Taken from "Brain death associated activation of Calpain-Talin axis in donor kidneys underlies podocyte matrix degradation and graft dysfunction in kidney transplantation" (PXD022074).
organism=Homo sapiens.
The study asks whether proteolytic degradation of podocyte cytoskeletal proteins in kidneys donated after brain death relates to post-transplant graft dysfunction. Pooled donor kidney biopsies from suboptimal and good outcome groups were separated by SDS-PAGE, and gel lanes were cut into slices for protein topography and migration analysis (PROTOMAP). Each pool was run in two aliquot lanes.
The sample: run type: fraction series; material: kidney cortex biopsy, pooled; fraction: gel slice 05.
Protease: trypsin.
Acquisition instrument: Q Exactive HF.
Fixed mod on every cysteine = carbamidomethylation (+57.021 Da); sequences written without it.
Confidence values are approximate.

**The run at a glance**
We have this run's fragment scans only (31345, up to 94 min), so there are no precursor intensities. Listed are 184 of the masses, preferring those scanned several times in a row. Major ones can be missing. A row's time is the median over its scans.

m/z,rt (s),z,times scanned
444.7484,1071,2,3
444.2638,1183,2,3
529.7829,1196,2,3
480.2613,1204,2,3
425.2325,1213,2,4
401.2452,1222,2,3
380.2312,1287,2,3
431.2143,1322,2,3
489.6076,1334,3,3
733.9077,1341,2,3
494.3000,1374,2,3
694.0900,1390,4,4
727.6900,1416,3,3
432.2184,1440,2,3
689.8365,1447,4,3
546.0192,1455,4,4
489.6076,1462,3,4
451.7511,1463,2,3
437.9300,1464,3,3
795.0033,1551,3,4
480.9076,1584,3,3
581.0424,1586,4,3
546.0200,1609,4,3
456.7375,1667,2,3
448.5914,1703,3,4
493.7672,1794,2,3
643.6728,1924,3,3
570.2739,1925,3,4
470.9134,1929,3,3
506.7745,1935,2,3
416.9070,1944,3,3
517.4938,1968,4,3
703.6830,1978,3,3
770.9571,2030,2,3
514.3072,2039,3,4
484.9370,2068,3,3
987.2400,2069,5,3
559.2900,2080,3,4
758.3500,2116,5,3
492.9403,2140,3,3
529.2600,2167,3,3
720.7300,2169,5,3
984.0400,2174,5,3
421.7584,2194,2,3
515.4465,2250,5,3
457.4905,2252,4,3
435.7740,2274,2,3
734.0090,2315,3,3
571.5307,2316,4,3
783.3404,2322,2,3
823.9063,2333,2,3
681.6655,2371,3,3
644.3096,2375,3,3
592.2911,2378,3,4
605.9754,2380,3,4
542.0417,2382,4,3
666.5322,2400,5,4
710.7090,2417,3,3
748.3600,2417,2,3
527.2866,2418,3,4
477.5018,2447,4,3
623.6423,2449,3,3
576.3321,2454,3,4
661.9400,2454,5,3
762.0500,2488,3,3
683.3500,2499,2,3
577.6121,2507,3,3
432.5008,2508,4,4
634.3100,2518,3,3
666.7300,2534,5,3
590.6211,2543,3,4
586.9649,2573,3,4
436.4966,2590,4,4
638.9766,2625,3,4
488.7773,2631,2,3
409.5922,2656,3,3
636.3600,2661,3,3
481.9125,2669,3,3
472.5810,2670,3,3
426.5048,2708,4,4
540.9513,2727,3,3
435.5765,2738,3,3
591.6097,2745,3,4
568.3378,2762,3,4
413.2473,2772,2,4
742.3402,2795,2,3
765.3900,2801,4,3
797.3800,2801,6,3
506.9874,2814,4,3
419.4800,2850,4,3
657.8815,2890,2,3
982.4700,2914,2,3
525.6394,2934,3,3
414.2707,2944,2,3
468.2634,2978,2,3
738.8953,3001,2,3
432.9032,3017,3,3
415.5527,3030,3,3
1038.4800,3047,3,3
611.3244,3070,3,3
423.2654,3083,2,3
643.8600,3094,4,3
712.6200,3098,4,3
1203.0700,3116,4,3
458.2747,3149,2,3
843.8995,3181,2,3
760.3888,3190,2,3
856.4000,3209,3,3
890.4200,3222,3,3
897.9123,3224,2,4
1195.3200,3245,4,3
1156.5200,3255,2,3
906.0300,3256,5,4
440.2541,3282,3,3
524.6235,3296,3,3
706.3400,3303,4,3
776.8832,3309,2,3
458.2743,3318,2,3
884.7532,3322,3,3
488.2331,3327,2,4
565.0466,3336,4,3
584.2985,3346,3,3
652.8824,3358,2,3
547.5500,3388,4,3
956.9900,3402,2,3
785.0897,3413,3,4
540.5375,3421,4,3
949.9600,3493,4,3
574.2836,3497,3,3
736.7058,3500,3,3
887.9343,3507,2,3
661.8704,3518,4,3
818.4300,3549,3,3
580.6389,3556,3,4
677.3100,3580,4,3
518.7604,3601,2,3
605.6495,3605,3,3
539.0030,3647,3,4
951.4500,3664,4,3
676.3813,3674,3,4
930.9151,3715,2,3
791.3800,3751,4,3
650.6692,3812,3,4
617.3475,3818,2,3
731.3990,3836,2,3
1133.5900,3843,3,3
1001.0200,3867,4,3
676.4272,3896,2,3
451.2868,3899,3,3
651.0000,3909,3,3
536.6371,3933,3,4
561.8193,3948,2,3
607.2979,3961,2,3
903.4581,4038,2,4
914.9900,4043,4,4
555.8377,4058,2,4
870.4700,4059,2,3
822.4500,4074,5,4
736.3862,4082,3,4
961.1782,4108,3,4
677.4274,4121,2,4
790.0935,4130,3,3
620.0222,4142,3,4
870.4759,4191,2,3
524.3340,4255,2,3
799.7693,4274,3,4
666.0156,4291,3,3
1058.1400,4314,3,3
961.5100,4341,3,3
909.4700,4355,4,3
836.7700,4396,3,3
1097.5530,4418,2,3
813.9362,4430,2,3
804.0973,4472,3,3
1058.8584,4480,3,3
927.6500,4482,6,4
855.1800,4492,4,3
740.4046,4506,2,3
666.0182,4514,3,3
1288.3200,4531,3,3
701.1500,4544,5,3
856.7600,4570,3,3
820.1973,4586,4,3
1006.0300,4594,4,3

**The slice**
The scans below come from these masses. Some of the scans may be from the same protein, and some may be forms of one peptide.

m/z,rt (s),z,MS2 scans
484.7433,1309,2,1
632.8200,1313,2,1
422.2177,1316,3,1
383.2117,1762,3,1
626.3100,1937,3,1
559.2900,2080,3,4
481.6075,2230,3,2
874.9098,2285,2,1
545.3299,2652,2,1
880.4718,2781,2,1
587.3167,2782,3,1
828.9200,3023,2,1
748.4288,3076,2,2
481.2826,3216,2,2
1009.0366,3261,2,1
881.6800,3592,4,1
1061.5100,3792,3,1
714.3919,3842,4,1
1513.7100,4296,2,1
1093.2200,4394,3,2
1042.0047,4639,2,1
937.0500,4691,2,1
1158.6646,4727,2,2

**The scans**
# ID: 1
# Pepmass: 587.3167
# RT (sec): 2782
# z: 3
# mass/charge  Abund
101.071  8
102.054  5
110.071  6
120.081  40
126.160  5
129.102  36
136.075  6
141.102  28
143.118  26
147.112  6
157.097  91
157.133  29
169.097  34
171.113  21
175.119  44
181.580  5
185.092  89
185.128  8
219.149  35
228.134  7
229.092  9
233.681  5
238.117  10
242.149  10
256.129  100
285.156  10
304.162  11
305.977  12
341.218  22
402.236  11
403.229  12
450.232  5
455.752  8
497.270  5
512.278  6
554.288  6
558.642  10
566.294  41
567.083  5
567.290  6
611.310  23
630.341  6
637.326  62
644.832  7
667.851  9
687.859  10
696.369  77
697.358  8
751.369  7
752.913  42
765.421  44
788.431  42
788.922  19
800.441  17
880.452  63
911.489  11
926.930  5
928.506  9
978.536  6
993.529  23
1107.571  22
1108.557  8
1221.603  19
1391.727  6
Best candidate: SPAIGLNNLDKAYVER
Estimated probability: 99%
Protein: Ras GTPase-activating-like protein IQGAP2 (IQGAP2, Q13576)
Interpreted peaks: 256.129 (b3), 157.097 (a2), 185.092 (b2), 696.369 (y12++), 880.452 (y7), 637.326 (y5), 175.119 (y1), 765.421 (y6), 788.431 (y14++), 752.913 (y13++), 566.294 (y4), 169.097 (internal PA), 157.133 (internal AI-CO), 141.102 (internal PA-CO), 143.118 (internal IG-CO), 993.529 (y8), 611.310 (y10++), 1107.571 (y9), 171.113 (internal IG), 1221.603 (y10), 403.229 (y3), 304.162 (y2), 687.859 (y12-NH3++), 285.156 (internal GLN), 242.149 (internal AIG), 238.117 (b3-H2O), 667.851 (y11++), 229.092 (internal NN), 185.128 (internal AI), 228.134 (a3), 136.075 (imm(Y)), 1391.727 (y12), 554.288 (y9++), 102.054 (imm(E)), 497.270 (y8++)

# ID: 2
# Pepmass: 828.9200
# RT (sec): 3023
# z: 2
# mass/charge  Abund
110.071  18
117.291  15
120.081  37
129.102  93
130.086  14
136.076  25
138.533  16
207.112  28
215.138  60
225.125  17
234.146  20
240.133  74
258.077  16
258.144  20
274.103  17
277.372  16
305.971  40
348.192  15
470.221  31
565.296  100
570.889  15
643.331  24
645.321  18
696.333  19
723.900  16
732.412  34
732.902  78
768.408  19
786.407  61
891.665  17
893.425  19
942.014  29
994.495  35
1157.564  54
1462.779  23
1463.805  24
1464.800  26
Best candidate: ELEKYGIQMPSFSK
Estimated probability: 90%
Protein: Ras GTPase-activating-like protein IQGAP2 (IQGAP2, Q13576)
Interpreted peaks: 565.296 (y5), 129.102 (y1-H2O), 215.138 (a2), 1157.564 (y10), 120.081 (imm(F)), 994.495 (y9), 136.076 (imm(Y)), 643.331 (y11++), 234.146 (y2), 696.333 (y6), 645.321 (b5-H2O), 225.125 (b2-H2O), 130.086 (y1-NH3)

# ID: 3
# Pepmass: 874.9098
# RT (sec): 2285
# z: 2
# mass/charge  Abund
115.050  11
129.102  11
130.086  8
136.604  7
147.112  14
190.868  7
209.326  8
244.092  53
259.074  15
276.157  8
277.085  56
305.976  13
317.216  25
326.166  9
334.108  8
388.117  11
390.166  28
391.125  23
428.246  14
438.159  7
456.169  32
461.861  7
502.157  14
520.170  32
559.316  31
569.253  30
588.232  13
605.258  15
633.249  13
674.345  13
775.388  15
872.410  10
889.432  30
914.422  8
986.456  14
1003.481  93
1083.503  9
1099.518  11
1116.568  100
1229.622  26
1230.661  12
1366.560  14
Best candidate: GGEM(+15.99)EILNNTDNQGIK
Estimated probability: 99%
Protein: Ras GTPase-activating-like protein IQGAP2 (IQGAP2, Q13576)
Interpreted peaks: 1116.568 (y10), 1003.481 (y9), 277.085 (internal EM(+15.99)), 244.092 (b3), 456.169 (b5-CH4SO), 520.170 (b5), 559.316 (y5), 889.432 (y8), 569.253 (b6-CH4SO), 390.166 (internal M(+15.99)EI), 317.216 (y3), 391.125 (b4), 259.074 (internal EM(+15.99)-H2O), 775.388 (y7), 605.258 (a6), 428.246 (y4-NH3), 147.112 (y1), 502.157 (b5-H2O), 986.456 (y9-NH3), 674.345 (y6), 633.249 (b6), 129.102 (y1-H2O), 1099.518 (y10-NH3), 115.050 (b2), 872.410 (y8-NH3), 334.108 (internal GEM(+15.99)), 130.086 (y1-NH3)

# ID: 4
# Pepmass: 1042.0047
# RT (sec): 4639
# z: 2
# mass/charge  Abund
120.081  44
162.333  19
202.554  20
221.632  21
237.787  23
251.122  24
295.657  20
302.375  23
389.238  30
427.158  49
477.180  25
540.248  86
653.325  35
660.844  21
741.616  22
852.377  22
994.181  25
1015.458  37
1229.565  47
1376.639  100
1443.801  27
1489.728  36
Best candidate: FMDTVIFTLYNYASNQR
Estimated probability: 60%
Protein: Ras GTPase-activating-like protein IQGAP2 (IQGAP2, Q13576), if the peptide is right
Interpreted peaks: 1376.639 (y11), 120.081 (imm(F)), 1015.458 (y8), 1489.728 (y12), 477.180 (b4-H2O), 251.122 (a2)

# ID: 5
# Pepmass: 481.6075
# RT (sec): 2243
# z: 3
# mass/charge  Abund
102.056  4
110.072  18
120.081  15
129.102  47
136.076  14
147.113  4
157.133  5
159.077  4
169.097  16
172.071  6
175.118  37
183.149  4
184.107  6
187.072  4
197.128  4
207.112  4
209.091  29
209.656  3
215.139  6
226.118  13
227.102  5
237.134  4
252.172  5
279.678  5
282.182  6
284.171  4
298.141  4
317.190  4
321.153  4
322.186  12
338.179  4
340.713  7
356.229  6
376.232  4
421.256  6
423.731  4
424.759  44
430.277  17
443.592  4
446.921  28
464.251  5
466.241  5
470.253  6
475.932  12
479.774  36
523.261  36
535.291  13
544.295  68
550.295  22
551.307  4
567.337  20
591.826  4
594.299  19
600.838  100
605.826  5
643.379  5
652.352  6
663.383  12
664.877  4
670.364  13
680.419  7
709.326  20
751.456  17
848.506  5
Best candidate: NKLEASIENLRR
Estimated probability: 99%
Protein: Ras GTPase-activating-like protein IQGAP2 (IQGAP2, Q13576)
Interpreted peaks: 600.838 (y10++), 544.295 (y9++), 175.118 (y1), 479.774 (y8++), 226.118 (b2-NH3), 670.364 (y5-NH3), 535.291 (y9-H2O++), 475.932 (p-NH3+++), 356.229 (b3), 279.678 (y4++), 443.592 (y11+++), 591.826 (y10-H2O++), 664.877 (y11++), 102.056 (imm(E))
Probably mixed in: IAHVELADAGQYR (3+, m/z 481.58): 322.186 (b3), 338.179 (y2), 421.256 (b4), 466.241 (y3), 523.261 (y4), 550.295 (b5), 594.299 (y5), 663.383 (b6), 709.326 (y6)

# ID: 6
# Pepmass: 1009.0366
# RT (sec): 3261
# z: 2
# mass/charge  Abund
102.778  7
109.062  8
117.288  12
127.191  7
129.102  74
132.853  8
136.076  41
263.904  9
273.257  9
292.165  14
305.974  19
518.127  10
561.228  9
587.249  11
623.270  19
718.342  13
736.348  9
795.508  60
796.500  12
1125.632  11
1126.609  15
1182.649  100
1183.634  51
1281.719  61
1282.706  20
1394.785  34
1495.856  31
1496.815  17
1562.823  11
Best candidate: DDYKTLVGSENPPLTVIR
Estimated probability: 90%
Protein: Ras GTPase-activating-like protein IQGAP2 (IQGAP2, Q13576)
Interpreted peaks: 1182.649 (y11), 1281.719 (y12), 795.508 (y7), 136.076 (imm(Y)), 1394.785 (y13), 1495.856 (y14), 623.270 (b5), 292.165 (internal YK), 718.342 (b6-H2O), 1125.632 (y10), 736.348 (b6)

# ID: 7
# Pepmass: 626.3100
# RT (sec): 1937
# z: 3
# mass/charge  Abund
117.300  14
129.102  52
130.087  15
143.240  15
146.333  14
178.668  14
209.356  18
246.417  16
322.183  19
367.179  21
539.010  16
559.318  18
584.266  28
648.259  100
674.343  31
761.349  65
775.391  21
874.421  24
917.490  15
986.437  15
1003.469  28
Against scan 3, the neutral mass is about 128.10 Da heavier. Shared peaks include scan 3's y5, y6, y7 and y9. Moved by the same mass: scan 3's b5 to 648.259 (b6 here), b6 to 761.349 (b7 here).
Best candidate: KGGEM(+15.99)EILNNTDNQGIK
Estimated probability: 90%
Protein: Ras GTPase-activating-like protein IQGAP2 (IQGAP2, Q13576)
Interpreted peaks: 648.259 (b6), 761.349 (b7), 129.102 (y1-H2O), 674.343 (y6), 1003.469 (y9), 584.266 (b6-CH4SO), 874.421 (b8), 775.391 (y7), 559.318 (y5), 986.437 (y9-NH3), 130.087 (y1-NH3)

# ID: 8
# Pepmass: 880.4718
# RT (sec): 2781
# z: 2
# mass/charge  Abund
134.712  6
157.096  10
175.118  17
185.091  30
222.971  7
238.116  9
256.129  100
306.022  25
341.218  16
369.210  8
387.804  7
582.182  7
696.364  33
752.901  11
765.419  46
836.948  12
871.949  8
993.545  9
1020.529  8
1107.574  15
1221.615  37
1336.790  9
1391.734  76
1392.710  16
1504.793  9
Same neutral mass as scan 1, at another charge and at about the same time. Recurring here: that scan's y1, y6, y8, y9, y10, y12, y12++ and y13++.
Best candidate: SPAIGLNNLDKAYVER
Estimated probability: 99%
Protein: Ras GTPase-activating-like protein IQGAP2 (IQGAP2, Q13576)
Interpreted peaks: 256.129 (b3), 1391.734 (y12), 765.419 (y6), 1221.615 (y10), 696.364 (y12++), 185.091 (b2), 175.118 (y1), 341.218 (a4), 1107.574 (y9), 836.948 (y15++), 752.901 (y13++), 157.096 (a2), 993.545 (y8), 1504.793 (y13), 238.116 (b3-H2O), 871.949 (p-NH3++), 369.210 (b4)

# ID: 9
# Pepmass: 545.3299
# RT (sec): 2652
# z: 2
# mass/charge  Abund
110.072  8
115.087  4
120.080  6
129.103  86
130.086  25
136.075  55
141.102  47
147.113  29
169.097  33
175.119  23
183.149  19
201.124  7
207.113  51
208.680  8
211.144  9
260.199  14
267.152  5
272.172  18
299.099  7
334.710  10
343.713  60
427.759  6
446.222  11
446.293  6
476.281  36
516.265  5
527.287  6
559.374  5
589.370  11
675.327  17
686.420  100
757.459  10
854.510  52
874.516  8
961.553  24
Best candidate: KSSDILSVLK
Estimated probability: 90%
Protein: Ras GTPase-activating-like protein IQGAP2 (IQGAP2, Q13576)
Interpreted peaks: 129.103 (y1-H2O), 147.113 (y1), 130.086 (y1-NH3), 961.553 (y9), 260.199 (y2), 874.516 (y8), 446.293 (y4), 559.374 (y5)

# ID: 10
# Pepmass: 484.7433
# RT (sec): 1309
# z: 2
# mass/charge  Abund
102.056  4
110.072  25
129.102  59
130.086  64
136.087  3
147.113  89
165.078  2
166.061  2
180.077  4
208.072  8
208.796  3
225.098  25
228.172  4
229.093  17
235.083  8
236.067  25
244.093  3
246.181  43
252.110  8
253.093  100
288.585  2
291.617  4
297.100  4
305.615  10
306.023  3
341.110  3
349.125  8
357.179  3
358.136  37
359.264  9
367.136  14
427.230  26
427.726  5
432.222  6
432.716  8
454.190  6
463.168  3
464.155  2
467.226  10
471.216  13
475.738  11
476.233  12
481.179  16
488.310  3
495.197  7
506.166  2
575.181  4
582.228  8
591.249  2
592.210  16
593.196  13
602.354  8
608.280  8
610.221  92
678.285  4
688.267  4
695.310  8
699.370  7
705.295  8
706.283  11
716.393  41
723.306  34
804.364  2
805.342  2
Best candidate: DHNNEIVK
Estimated probability: 99%
Protein: Ras GTPase-activating-like protein IQGAP2 (IQGAP2, Q13576)
Interpreted peaks: 253.093 (b2), 610.221 (b5), 147.113 (y1), 130.086 (y1-NH3), 129.102 (y1-H2O), 246.181 (y2), 716.393 (y6), 358.136 (internal NNE), 723.306 (b6), 427.230 (y7++), 225.098 (a2), 110.072 (imm(H)), 229.093 (internal NN), 481.179 (b4), 592.210 (b5-H2O), 367.136 (b3), 593.196 (b5-NH3), 476.233 (p-NH3++), 706.283 (b6-NH3), 475.738 (p-H2O++), 305.615 (b5++), 359.264 (y3), 705.295 (b6-H2O), 235.083 (b2-H2O), 349.125 (b3-H2O), 602.354 (y5), 695.310 (a6), 252.110 (internal HN), 582.228 (a5), 495.197 (internal HNNE), 699.370 (y6-NH3), 102.056 (imm(E)), 228.172 (y2-H2O), 297.100 (b5-NH3++), 463.168 (b4-H2O), 488.310 (y4), 357.179 (internal NEI), 244.093 (internal NE), 805.342 (b7-NH3), 464.155 (b4-NH3), 804.364 (b7-H2O)

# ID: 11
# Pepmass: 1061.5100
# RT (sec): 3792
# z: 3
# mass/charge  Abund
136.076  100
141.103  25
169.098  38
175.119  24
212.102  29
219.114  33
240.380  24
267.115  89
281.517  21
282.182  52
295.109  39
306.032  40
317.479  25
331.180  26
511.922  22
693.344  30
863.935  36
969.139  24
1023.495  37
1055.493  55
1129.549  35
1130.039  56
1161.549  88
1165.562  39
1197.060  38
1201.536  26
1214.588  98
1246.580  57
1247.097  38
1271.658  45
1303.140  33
Best candidate: YMNPAIVAPDGFDIIDM(+15.99)TAGGQINSDQRR via the M+1 peak
Estimated probability: 80%
Lower-ranked matches: YMN(+0.98)PAIVAPDGFDIIDM(+15.99)TAGGQINSDQRR, 5%
Either deamidation, or the instrument picked a heavier isotope.
Protein: Ras GTPase-activating-like protein IQGAP2 (IQGAP2, Q13576)
Interpreted peaks, assuming the first: 136.076 (imm(Y)), 1214.588 (y23-CH4SO++), 267.115 (a2), 1161.549 (y21++), 1246.580 (y23++), 1055.493 (y19++), 282.182 (internal PAI), 295.109 (b2), 169.098 (internal PA), 1197.060 (y22++), 1023.495 (y19-CH4SO++), 1129.549 (b11), 1303.140 (y24++), 212.102 (internal NP), 141.103 (internal PA-CO), 175.119 (y1)

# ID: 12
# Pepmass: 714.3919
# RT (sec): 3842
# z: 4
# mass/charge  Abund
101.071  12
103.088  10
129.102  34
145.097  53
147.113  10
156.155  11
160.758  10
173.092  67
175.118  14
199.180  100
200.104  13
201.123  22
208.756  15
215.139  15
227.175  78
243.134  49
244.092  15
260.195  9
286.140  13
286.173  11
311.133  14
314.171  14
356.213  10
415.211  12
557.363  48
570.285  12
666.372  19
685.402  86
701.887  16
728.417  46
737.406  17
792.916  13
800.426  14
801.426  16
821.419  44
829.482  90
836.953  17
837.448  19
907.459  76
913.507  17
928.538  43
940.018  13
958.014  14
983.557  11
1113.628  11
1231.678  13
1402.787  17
Best candidate: TALEEEIKSKVDQVQDIVTGNPTVIK
Estimated probability: 90%
Protein: Ras GTPase-activating-like protein IQGAP2 (IQGAP2, Q13576)
Interpreted peaks: 829.482 (y8), 907.459 (b16++), 173.092 (b2), 145.097 (a2), 557.363 (y5), 728.417 (y7), 928.538 (y9), 129.102 (y1-H2O), 314.171 (internal ALE), 101.071 (imm(Q)), 415.211 (b4), 286.173 (b3), 147.113 (y1), 260.195 (y2)

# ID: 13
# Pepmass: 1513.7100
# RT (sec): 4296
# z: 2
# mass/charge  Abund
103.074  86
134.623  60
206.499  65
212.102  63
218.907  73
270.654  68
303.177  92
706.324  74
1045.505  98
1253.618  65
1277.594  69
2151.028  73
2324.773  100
Best candidate: YM(+15.99)NPAIVAPDGFDIIDMTAGGQINSDQR via the M+1 peak
Estimated probability: 50%
Lower-ranked matches: YMNP(+15.99)AIVAPDGFDIIDMTAGGQINSDQR via the M+1 peak, 5%
The site of the modification is ambiguous.
Protein: Ras GTPase-activating-like protein IQGAP2 (IQGAP2, Q13576), if the peptide is right
Interpreted peaks, assuming the first: 1045.505 (y10), 303.177 (y2), 706.324 (b6), 1277.594 (y12)

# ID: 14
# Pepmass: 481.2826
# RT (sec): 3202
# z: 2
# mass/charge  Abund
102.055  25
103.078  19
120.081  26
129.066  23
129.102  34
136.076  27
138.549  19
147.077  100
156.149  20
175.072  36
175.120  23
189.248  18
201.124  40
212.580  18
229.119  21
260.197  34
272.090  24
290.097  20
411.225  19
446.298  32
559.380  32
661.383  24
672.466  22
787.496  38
Relative to scan 9, this peptide measures about 128.09 Da lighter. The peaks in common include scan 9's y2, y4 and y5.
Best candidate: SSDILSVLK
Estimated probability: 99%
Protein: Ras GTPase-activating-like protein IQGAP2 (IQGAP2, Q13576)
Interpreted peaks: 147.077 (a2), 201.124 (internal LS), 787.496 (y7), 175.072 (b2), 129.102 (y1-H2O), 260.197 (y2), 559.380 (y5), 446.298 (y4), 272.090 (b3-H2O), 672.466 (y6), 229.119 (internal DI), 290.097 (b3)

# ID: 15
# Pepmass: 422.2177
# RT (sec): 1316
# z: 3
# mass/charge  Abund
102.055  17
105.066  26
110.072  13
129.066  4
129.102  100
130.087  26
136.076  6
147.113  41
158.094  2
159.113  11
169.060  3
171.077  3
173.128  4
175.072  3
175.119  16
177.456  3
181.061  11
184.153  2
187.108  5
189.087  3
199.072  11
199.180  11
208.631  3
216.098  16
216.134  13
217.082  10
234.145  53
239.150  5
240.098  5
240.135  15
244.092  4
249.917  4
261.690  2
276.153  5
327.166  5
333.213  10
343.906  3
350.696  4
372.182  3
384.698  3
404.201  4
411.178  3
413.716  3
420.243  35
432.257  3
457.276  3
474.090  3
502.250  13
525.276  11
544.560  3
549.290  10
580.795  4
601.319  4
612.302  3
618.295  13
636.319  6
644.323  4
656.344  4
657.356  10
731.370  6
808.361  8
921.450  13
Best candidate: SQKLGDSESVSK
Estimated probability: 99%
Protein: Ras GTPase-activating-like protein IQGAP2 (IQGAP2, Q13576)
Interpreted peaks: 129.102 (y1-H2O), 234.145 (y2), 147.113 (y1), 420.243 (y4), 130.087 (y1-NH3), 102.055 (imm(E)), 216.098 (b2), 921.450 (y9), 216.134 (y2-H2O), 159.113 (internal SV-CO), 199.072 (b2-NH3), 525.276 (y10++), 333.213 (y3), 217.082 (internal SE), 549.290 (y5), 808.361 (y8), 636.319 (y6), 327.166 (b3-NH3), 187.108 (internal SV), 580.795 (y11-NH3++), 457.276 (b4), 612.302 (b6-NH3), 189.087 (internal SE-CO)

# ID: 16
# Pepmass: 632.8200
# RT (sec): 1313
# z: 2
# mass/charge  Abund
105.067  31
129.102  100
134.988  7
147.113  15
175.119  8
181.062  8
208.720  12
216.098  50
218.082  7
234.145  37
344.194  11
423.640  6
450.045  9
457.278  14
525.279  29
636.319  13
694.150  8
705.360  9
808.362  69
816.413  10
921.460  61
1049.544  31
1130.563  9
The same neutral mass as scan 15, at another charge and at about the same time. Shared peaks include that scan's b2, b4, y1, y2, y6, y8, y9 and y10++.
Best candidate: SQKLGDSESVSK
Estimated probability: 99%
Protein: Ras GTPase-activating-like protein IQGAP2 (IQGAP2, Q13576)
Interpreted peaks: 129.102 (y1-H2O), 808.362 (y8), 921.460 (y9), 216.098 (b2), 234.145 (y2), 1049.544 (y10), 525.279 (y10++), 147.113 (y1), 457.278 (b4), 636.319 (y6), 344.194 (b3)

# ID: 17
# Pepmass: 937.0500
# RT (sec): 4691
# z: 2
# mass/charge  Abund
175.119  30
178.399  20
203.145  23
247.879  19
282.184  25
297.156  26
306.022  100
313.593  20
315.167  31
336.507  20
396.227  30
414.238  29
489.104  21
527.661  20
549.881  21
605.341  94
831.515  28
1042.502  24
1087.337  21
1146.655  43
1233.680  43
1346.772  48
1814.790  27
Best candidate: VLNSIISSLDLLPYGLR
Estimated probability: 90%
Protein: Ras GTPase-activating-like protein IQGAP2 (IQGAP2, Q13576)
Interpreted peaks: 605.341 (y5), 1346.772 (y12), 1233.680 (y11), 1146.655 (y10), 315.167 (internal LNS), 175.119 (y1), 396.227 (b4-H2O), 414.238 (b4), 831.515 (y7), 297.156 (internal LNS-H2O)

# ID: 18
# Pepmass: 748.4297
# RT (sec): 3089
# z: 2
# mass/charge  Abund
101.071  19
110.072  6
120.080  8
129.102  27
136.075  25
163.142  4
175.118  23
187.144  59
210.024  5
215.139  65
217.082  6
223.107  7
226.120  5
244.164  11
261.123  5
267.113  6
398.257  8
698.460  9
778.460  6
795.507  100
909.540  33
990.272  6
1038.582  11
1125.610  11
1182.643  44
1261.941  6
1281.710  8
Against scan 6, this peptide measures about 521.21 Da lighter. Shared peaks include scan 6's y7, y10, y11 and y12. Shifted by that mass: that scan's b6 to 215.139 (b2 here).
Best candidate: TLVGSENPPLTVIR
Estimated probability: 99%
Protein: Ras GTPase-activating-like protein IQGAP2 (IQGAP2, Q13576)
Interpreted peaks: 795.507 (y7), 215.139 (b2), 187.144 (a2), 1182.643 (y11), 909.540 (y8), 175.118 (y1), 1038.582 (y9), 1125.610 (y10), 698.460 (y6), 398.257 (y7++), 1281.710 (y12), 217.082 (internal SE)

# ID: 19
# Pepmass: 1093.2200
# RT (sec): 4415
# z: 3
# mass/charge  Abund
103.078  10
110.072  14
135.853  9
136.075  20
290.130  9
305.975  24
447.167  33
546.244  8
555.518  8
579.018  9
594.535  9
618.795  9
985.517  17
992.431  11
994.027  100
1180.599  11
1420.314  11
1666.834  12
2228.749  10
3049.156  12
Best candidate: WMEVCLVEELPPTTELEEGLRNGVYLAK via the M+2 peak
Estimated probability: 60%
Protein: Ras GTPase-activating-like protein IQGAP2 (IQGAP2, Q13576), if the peptide is right
Interpreted peaks: 994.027 (y18++), 447.167 (b3), 136.075 (imm(Y)), 985.517 (y18-NH3++), 290.130 (a2), 546.244 (b4)

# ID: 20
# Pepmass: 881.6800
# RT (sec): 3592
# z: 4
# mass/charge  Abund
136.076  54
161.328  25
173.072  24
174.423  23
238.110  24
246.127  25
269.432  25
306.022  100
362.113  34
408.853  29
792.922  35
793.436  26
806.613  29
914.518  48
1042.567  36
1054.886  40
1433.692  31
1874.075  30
Best candidate: NSCISEEERDAYEELLTQAEIQGNINKVNR via the M+1 peak
Estimated probability: 60%
Protein: Ras GTPase-activating-like protein IQGAP2 (IQGAP2, Q13576), if the peptide is right
Interpreted peaks: 136.076 (imm(Y)), 914.518 (y8), 1042.567 (y9), 792.922 (y14++), 362.113 (b3)

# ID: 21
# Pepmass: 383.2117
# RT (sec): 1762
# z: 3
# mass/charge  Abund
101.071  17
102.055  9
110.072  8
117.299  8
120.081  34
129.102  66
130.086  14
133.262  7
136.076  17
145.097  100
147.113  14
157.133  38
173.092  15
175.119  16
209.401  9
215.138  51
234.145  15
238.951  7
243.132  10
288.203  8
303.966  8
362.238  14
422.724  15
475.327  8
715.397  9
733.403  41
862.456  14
Best candidate: TALEEEIKSK
Estimated probability: 99%
Protein: Ras GTPase-activating-like protein IQGAP2 (IQGAP2, Q13576)
Interpreted peaks: 145.097 (a2), 129.102 (y1-H2O), 215.138 (internal LE-CO), 733.403 (y6), 234.145 (y2), 422.724 (y7-H2O++), 173.092 (b2), 362.238 (y3), 147.113 (y1), 862.456 (y7), 130.086 (y1-NH3), 243.132 (internal LE), 102.055 (imm(E)), 715.397 (y6-H2O), 475.327 (y4)

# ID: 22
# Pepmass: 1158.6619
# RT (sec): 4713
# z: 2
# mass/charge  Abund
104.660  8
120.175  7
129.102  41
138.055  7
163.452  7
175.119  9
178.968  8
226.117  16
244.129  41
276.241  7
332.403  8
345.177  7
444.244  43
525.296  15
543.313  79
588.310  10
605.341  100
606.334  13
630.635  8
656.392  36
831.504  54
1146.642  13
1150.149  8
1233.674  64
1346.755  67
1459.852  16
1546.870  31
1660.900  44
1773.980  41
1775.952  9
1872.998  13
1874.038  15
Against scan 17, the neutral mass is about 443.22 Da heavier. Recurring here: that scan's y1, y5, y7, y10, y11 and y12.
Best candidate: VTDKVLNSIISSLDLLPYGLR
Estimated probability: 99%
Protein: Ras GTPase-activating-like protein IQGAP2 (IQGAP2, Q13576)
Interpreted peaks: 605.341 (y5), 543.313 (b5), 1346.755 (y12), 1233.674 (y11), 831.504 (y7), 1660.900 (y15), 444.244 (b4), 244.129 (internal DK), 1773.980 (y16), 656.392 (b6), 1546.870 (y14), 1459.852 (y13), 525.296 (b5-H2O), 1146.642 (y10), 588.310 (y5-NH3), 175.119 (y1), 1150.149 (p-NH3++), 345.177 (internal TDK)

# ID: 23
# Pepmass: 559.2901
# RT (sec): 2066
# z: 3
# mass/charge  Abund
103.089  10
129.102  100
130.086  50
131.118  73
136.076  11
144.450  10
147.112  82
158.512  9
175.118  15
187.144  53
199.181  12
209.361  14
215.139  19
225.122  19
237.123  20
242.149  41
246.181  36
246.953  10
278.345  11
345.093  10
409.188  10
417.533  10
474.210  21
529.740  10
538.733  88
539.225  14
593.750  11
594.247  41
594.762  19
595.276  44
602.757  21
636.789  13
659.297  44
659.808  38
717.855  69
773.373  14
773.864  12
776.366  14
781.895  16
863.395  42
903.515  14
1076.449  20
Compared with scan 10, this peptide measures about 707.38 Da heavier. Shared peaks include that scan's y1 and y2. Shifted by that mass, divided by the ion's charge: that scan's b5++ to 659.297 (b10++ here).
Best candidate: LQYFRDHNNEIVK
Estimated probability: 90%
Protein: Ras GTPase-activating-like protein IQGAP2 (IQGAP2, Q13576)
Interpreted peaks: 129.102 (y1-H2O), 147.112 (y1), 717.855 (y11++), 130.086 (y1-NH3), 659.297 (b10++), 242.149 (b2), 246.181 (y2), 225.122 (b2-NH3), 781.895 (y12++), 773.373 (y12-NH3++), 136.076 (imm(Y))

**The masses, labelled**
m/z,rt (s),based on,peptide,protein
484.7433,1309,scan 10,DHNNEIVK,IQGAP2
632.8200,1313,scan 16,SQKLGDSESVSK,IQGAP2
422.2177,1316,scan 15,SQKLGDSESVSK,IQGAP2
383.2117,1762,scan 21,TALEEEIKSK,IQGAP2
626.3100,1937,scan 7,KGGEM(+15.99)EILNNTDNQGIK,IQGAP2
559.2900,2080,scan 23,LQYFRDHNNEIVK,IQGAP2
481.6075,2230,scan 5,NKLEASIENLRR,IQGAP2
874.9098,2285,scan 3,GGEM(+15.99)EILNNTDNQGIK,IQGAP2
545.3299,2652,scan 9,KSSDILSVLK,IQGAP2
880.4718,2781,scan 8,SPAIGLNNLDKAYVER,IQGAP2
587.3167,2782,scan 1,SPAIGLNNLDKAYVER,IQGAP2
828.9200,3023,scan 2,ELEKYGIQMPSFSK,IQGAP2
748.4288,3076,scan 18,TLVGSENPPLTVIR,IQGAP2
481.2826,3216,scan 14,SSDILSVLK,IQGAP2
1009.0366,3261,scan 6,DDYKTLVGSENPPLTVIR,IQGAP2
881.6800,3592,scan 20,NSCISEEERDAYEELLTQAEIQGNINKVNR via the M+1 peak (uncertain),"IQGAP2, if the peptide is right"
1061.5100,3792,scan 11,YMNPAIVAPDGFDIIDM(+15.99)TAGGQINSDQRR via the M+1 peak (uncertain),IQGAP2
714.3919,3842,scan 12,TALEEEIKSKVDQVQDIVTGNPTVIK,IQGAP2
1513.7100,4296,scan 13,YM(+15.99)NPAIVAPDGFDIIDMTAGGQINSDQR via the M+1 peak (uncertain),"IQGAP2, if the peptide is right"
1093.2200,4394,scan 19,WMEVCLVEELPPTTELEEGLRNGVYLAK via the M+2 peak (uncertain),"IQGAP2, if the peptide is right"
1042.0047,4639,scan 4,FMDTVIFTLYNYASNQR (uncertain),"IQGAP2, if the peptide is right"
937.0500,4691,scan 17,VLNSIISSLDLLPYGLR,IQGAP2
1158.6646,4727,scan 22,VTDKVLNSIISSLDLLPYGLR,IQGAP2

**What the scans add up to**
- Scans 1, 2, 3, 5, 6, 7, 8, 9, 10, 11, 12, 14, 15, 16, 17, 18, 21, 22 and 23: 17 peptides of Ras GTPase-activating-like protein IQGAP2 (IQGAP2, Q13576). These scans cover residues 185-198, 396-411, 503-514, 553-562, 744-756, 768-785, 856-872, 941-966, 1042-1074 and 1108-1136 of its 1575 residues. Scans 4, 13, 19 and 20 may belong here too.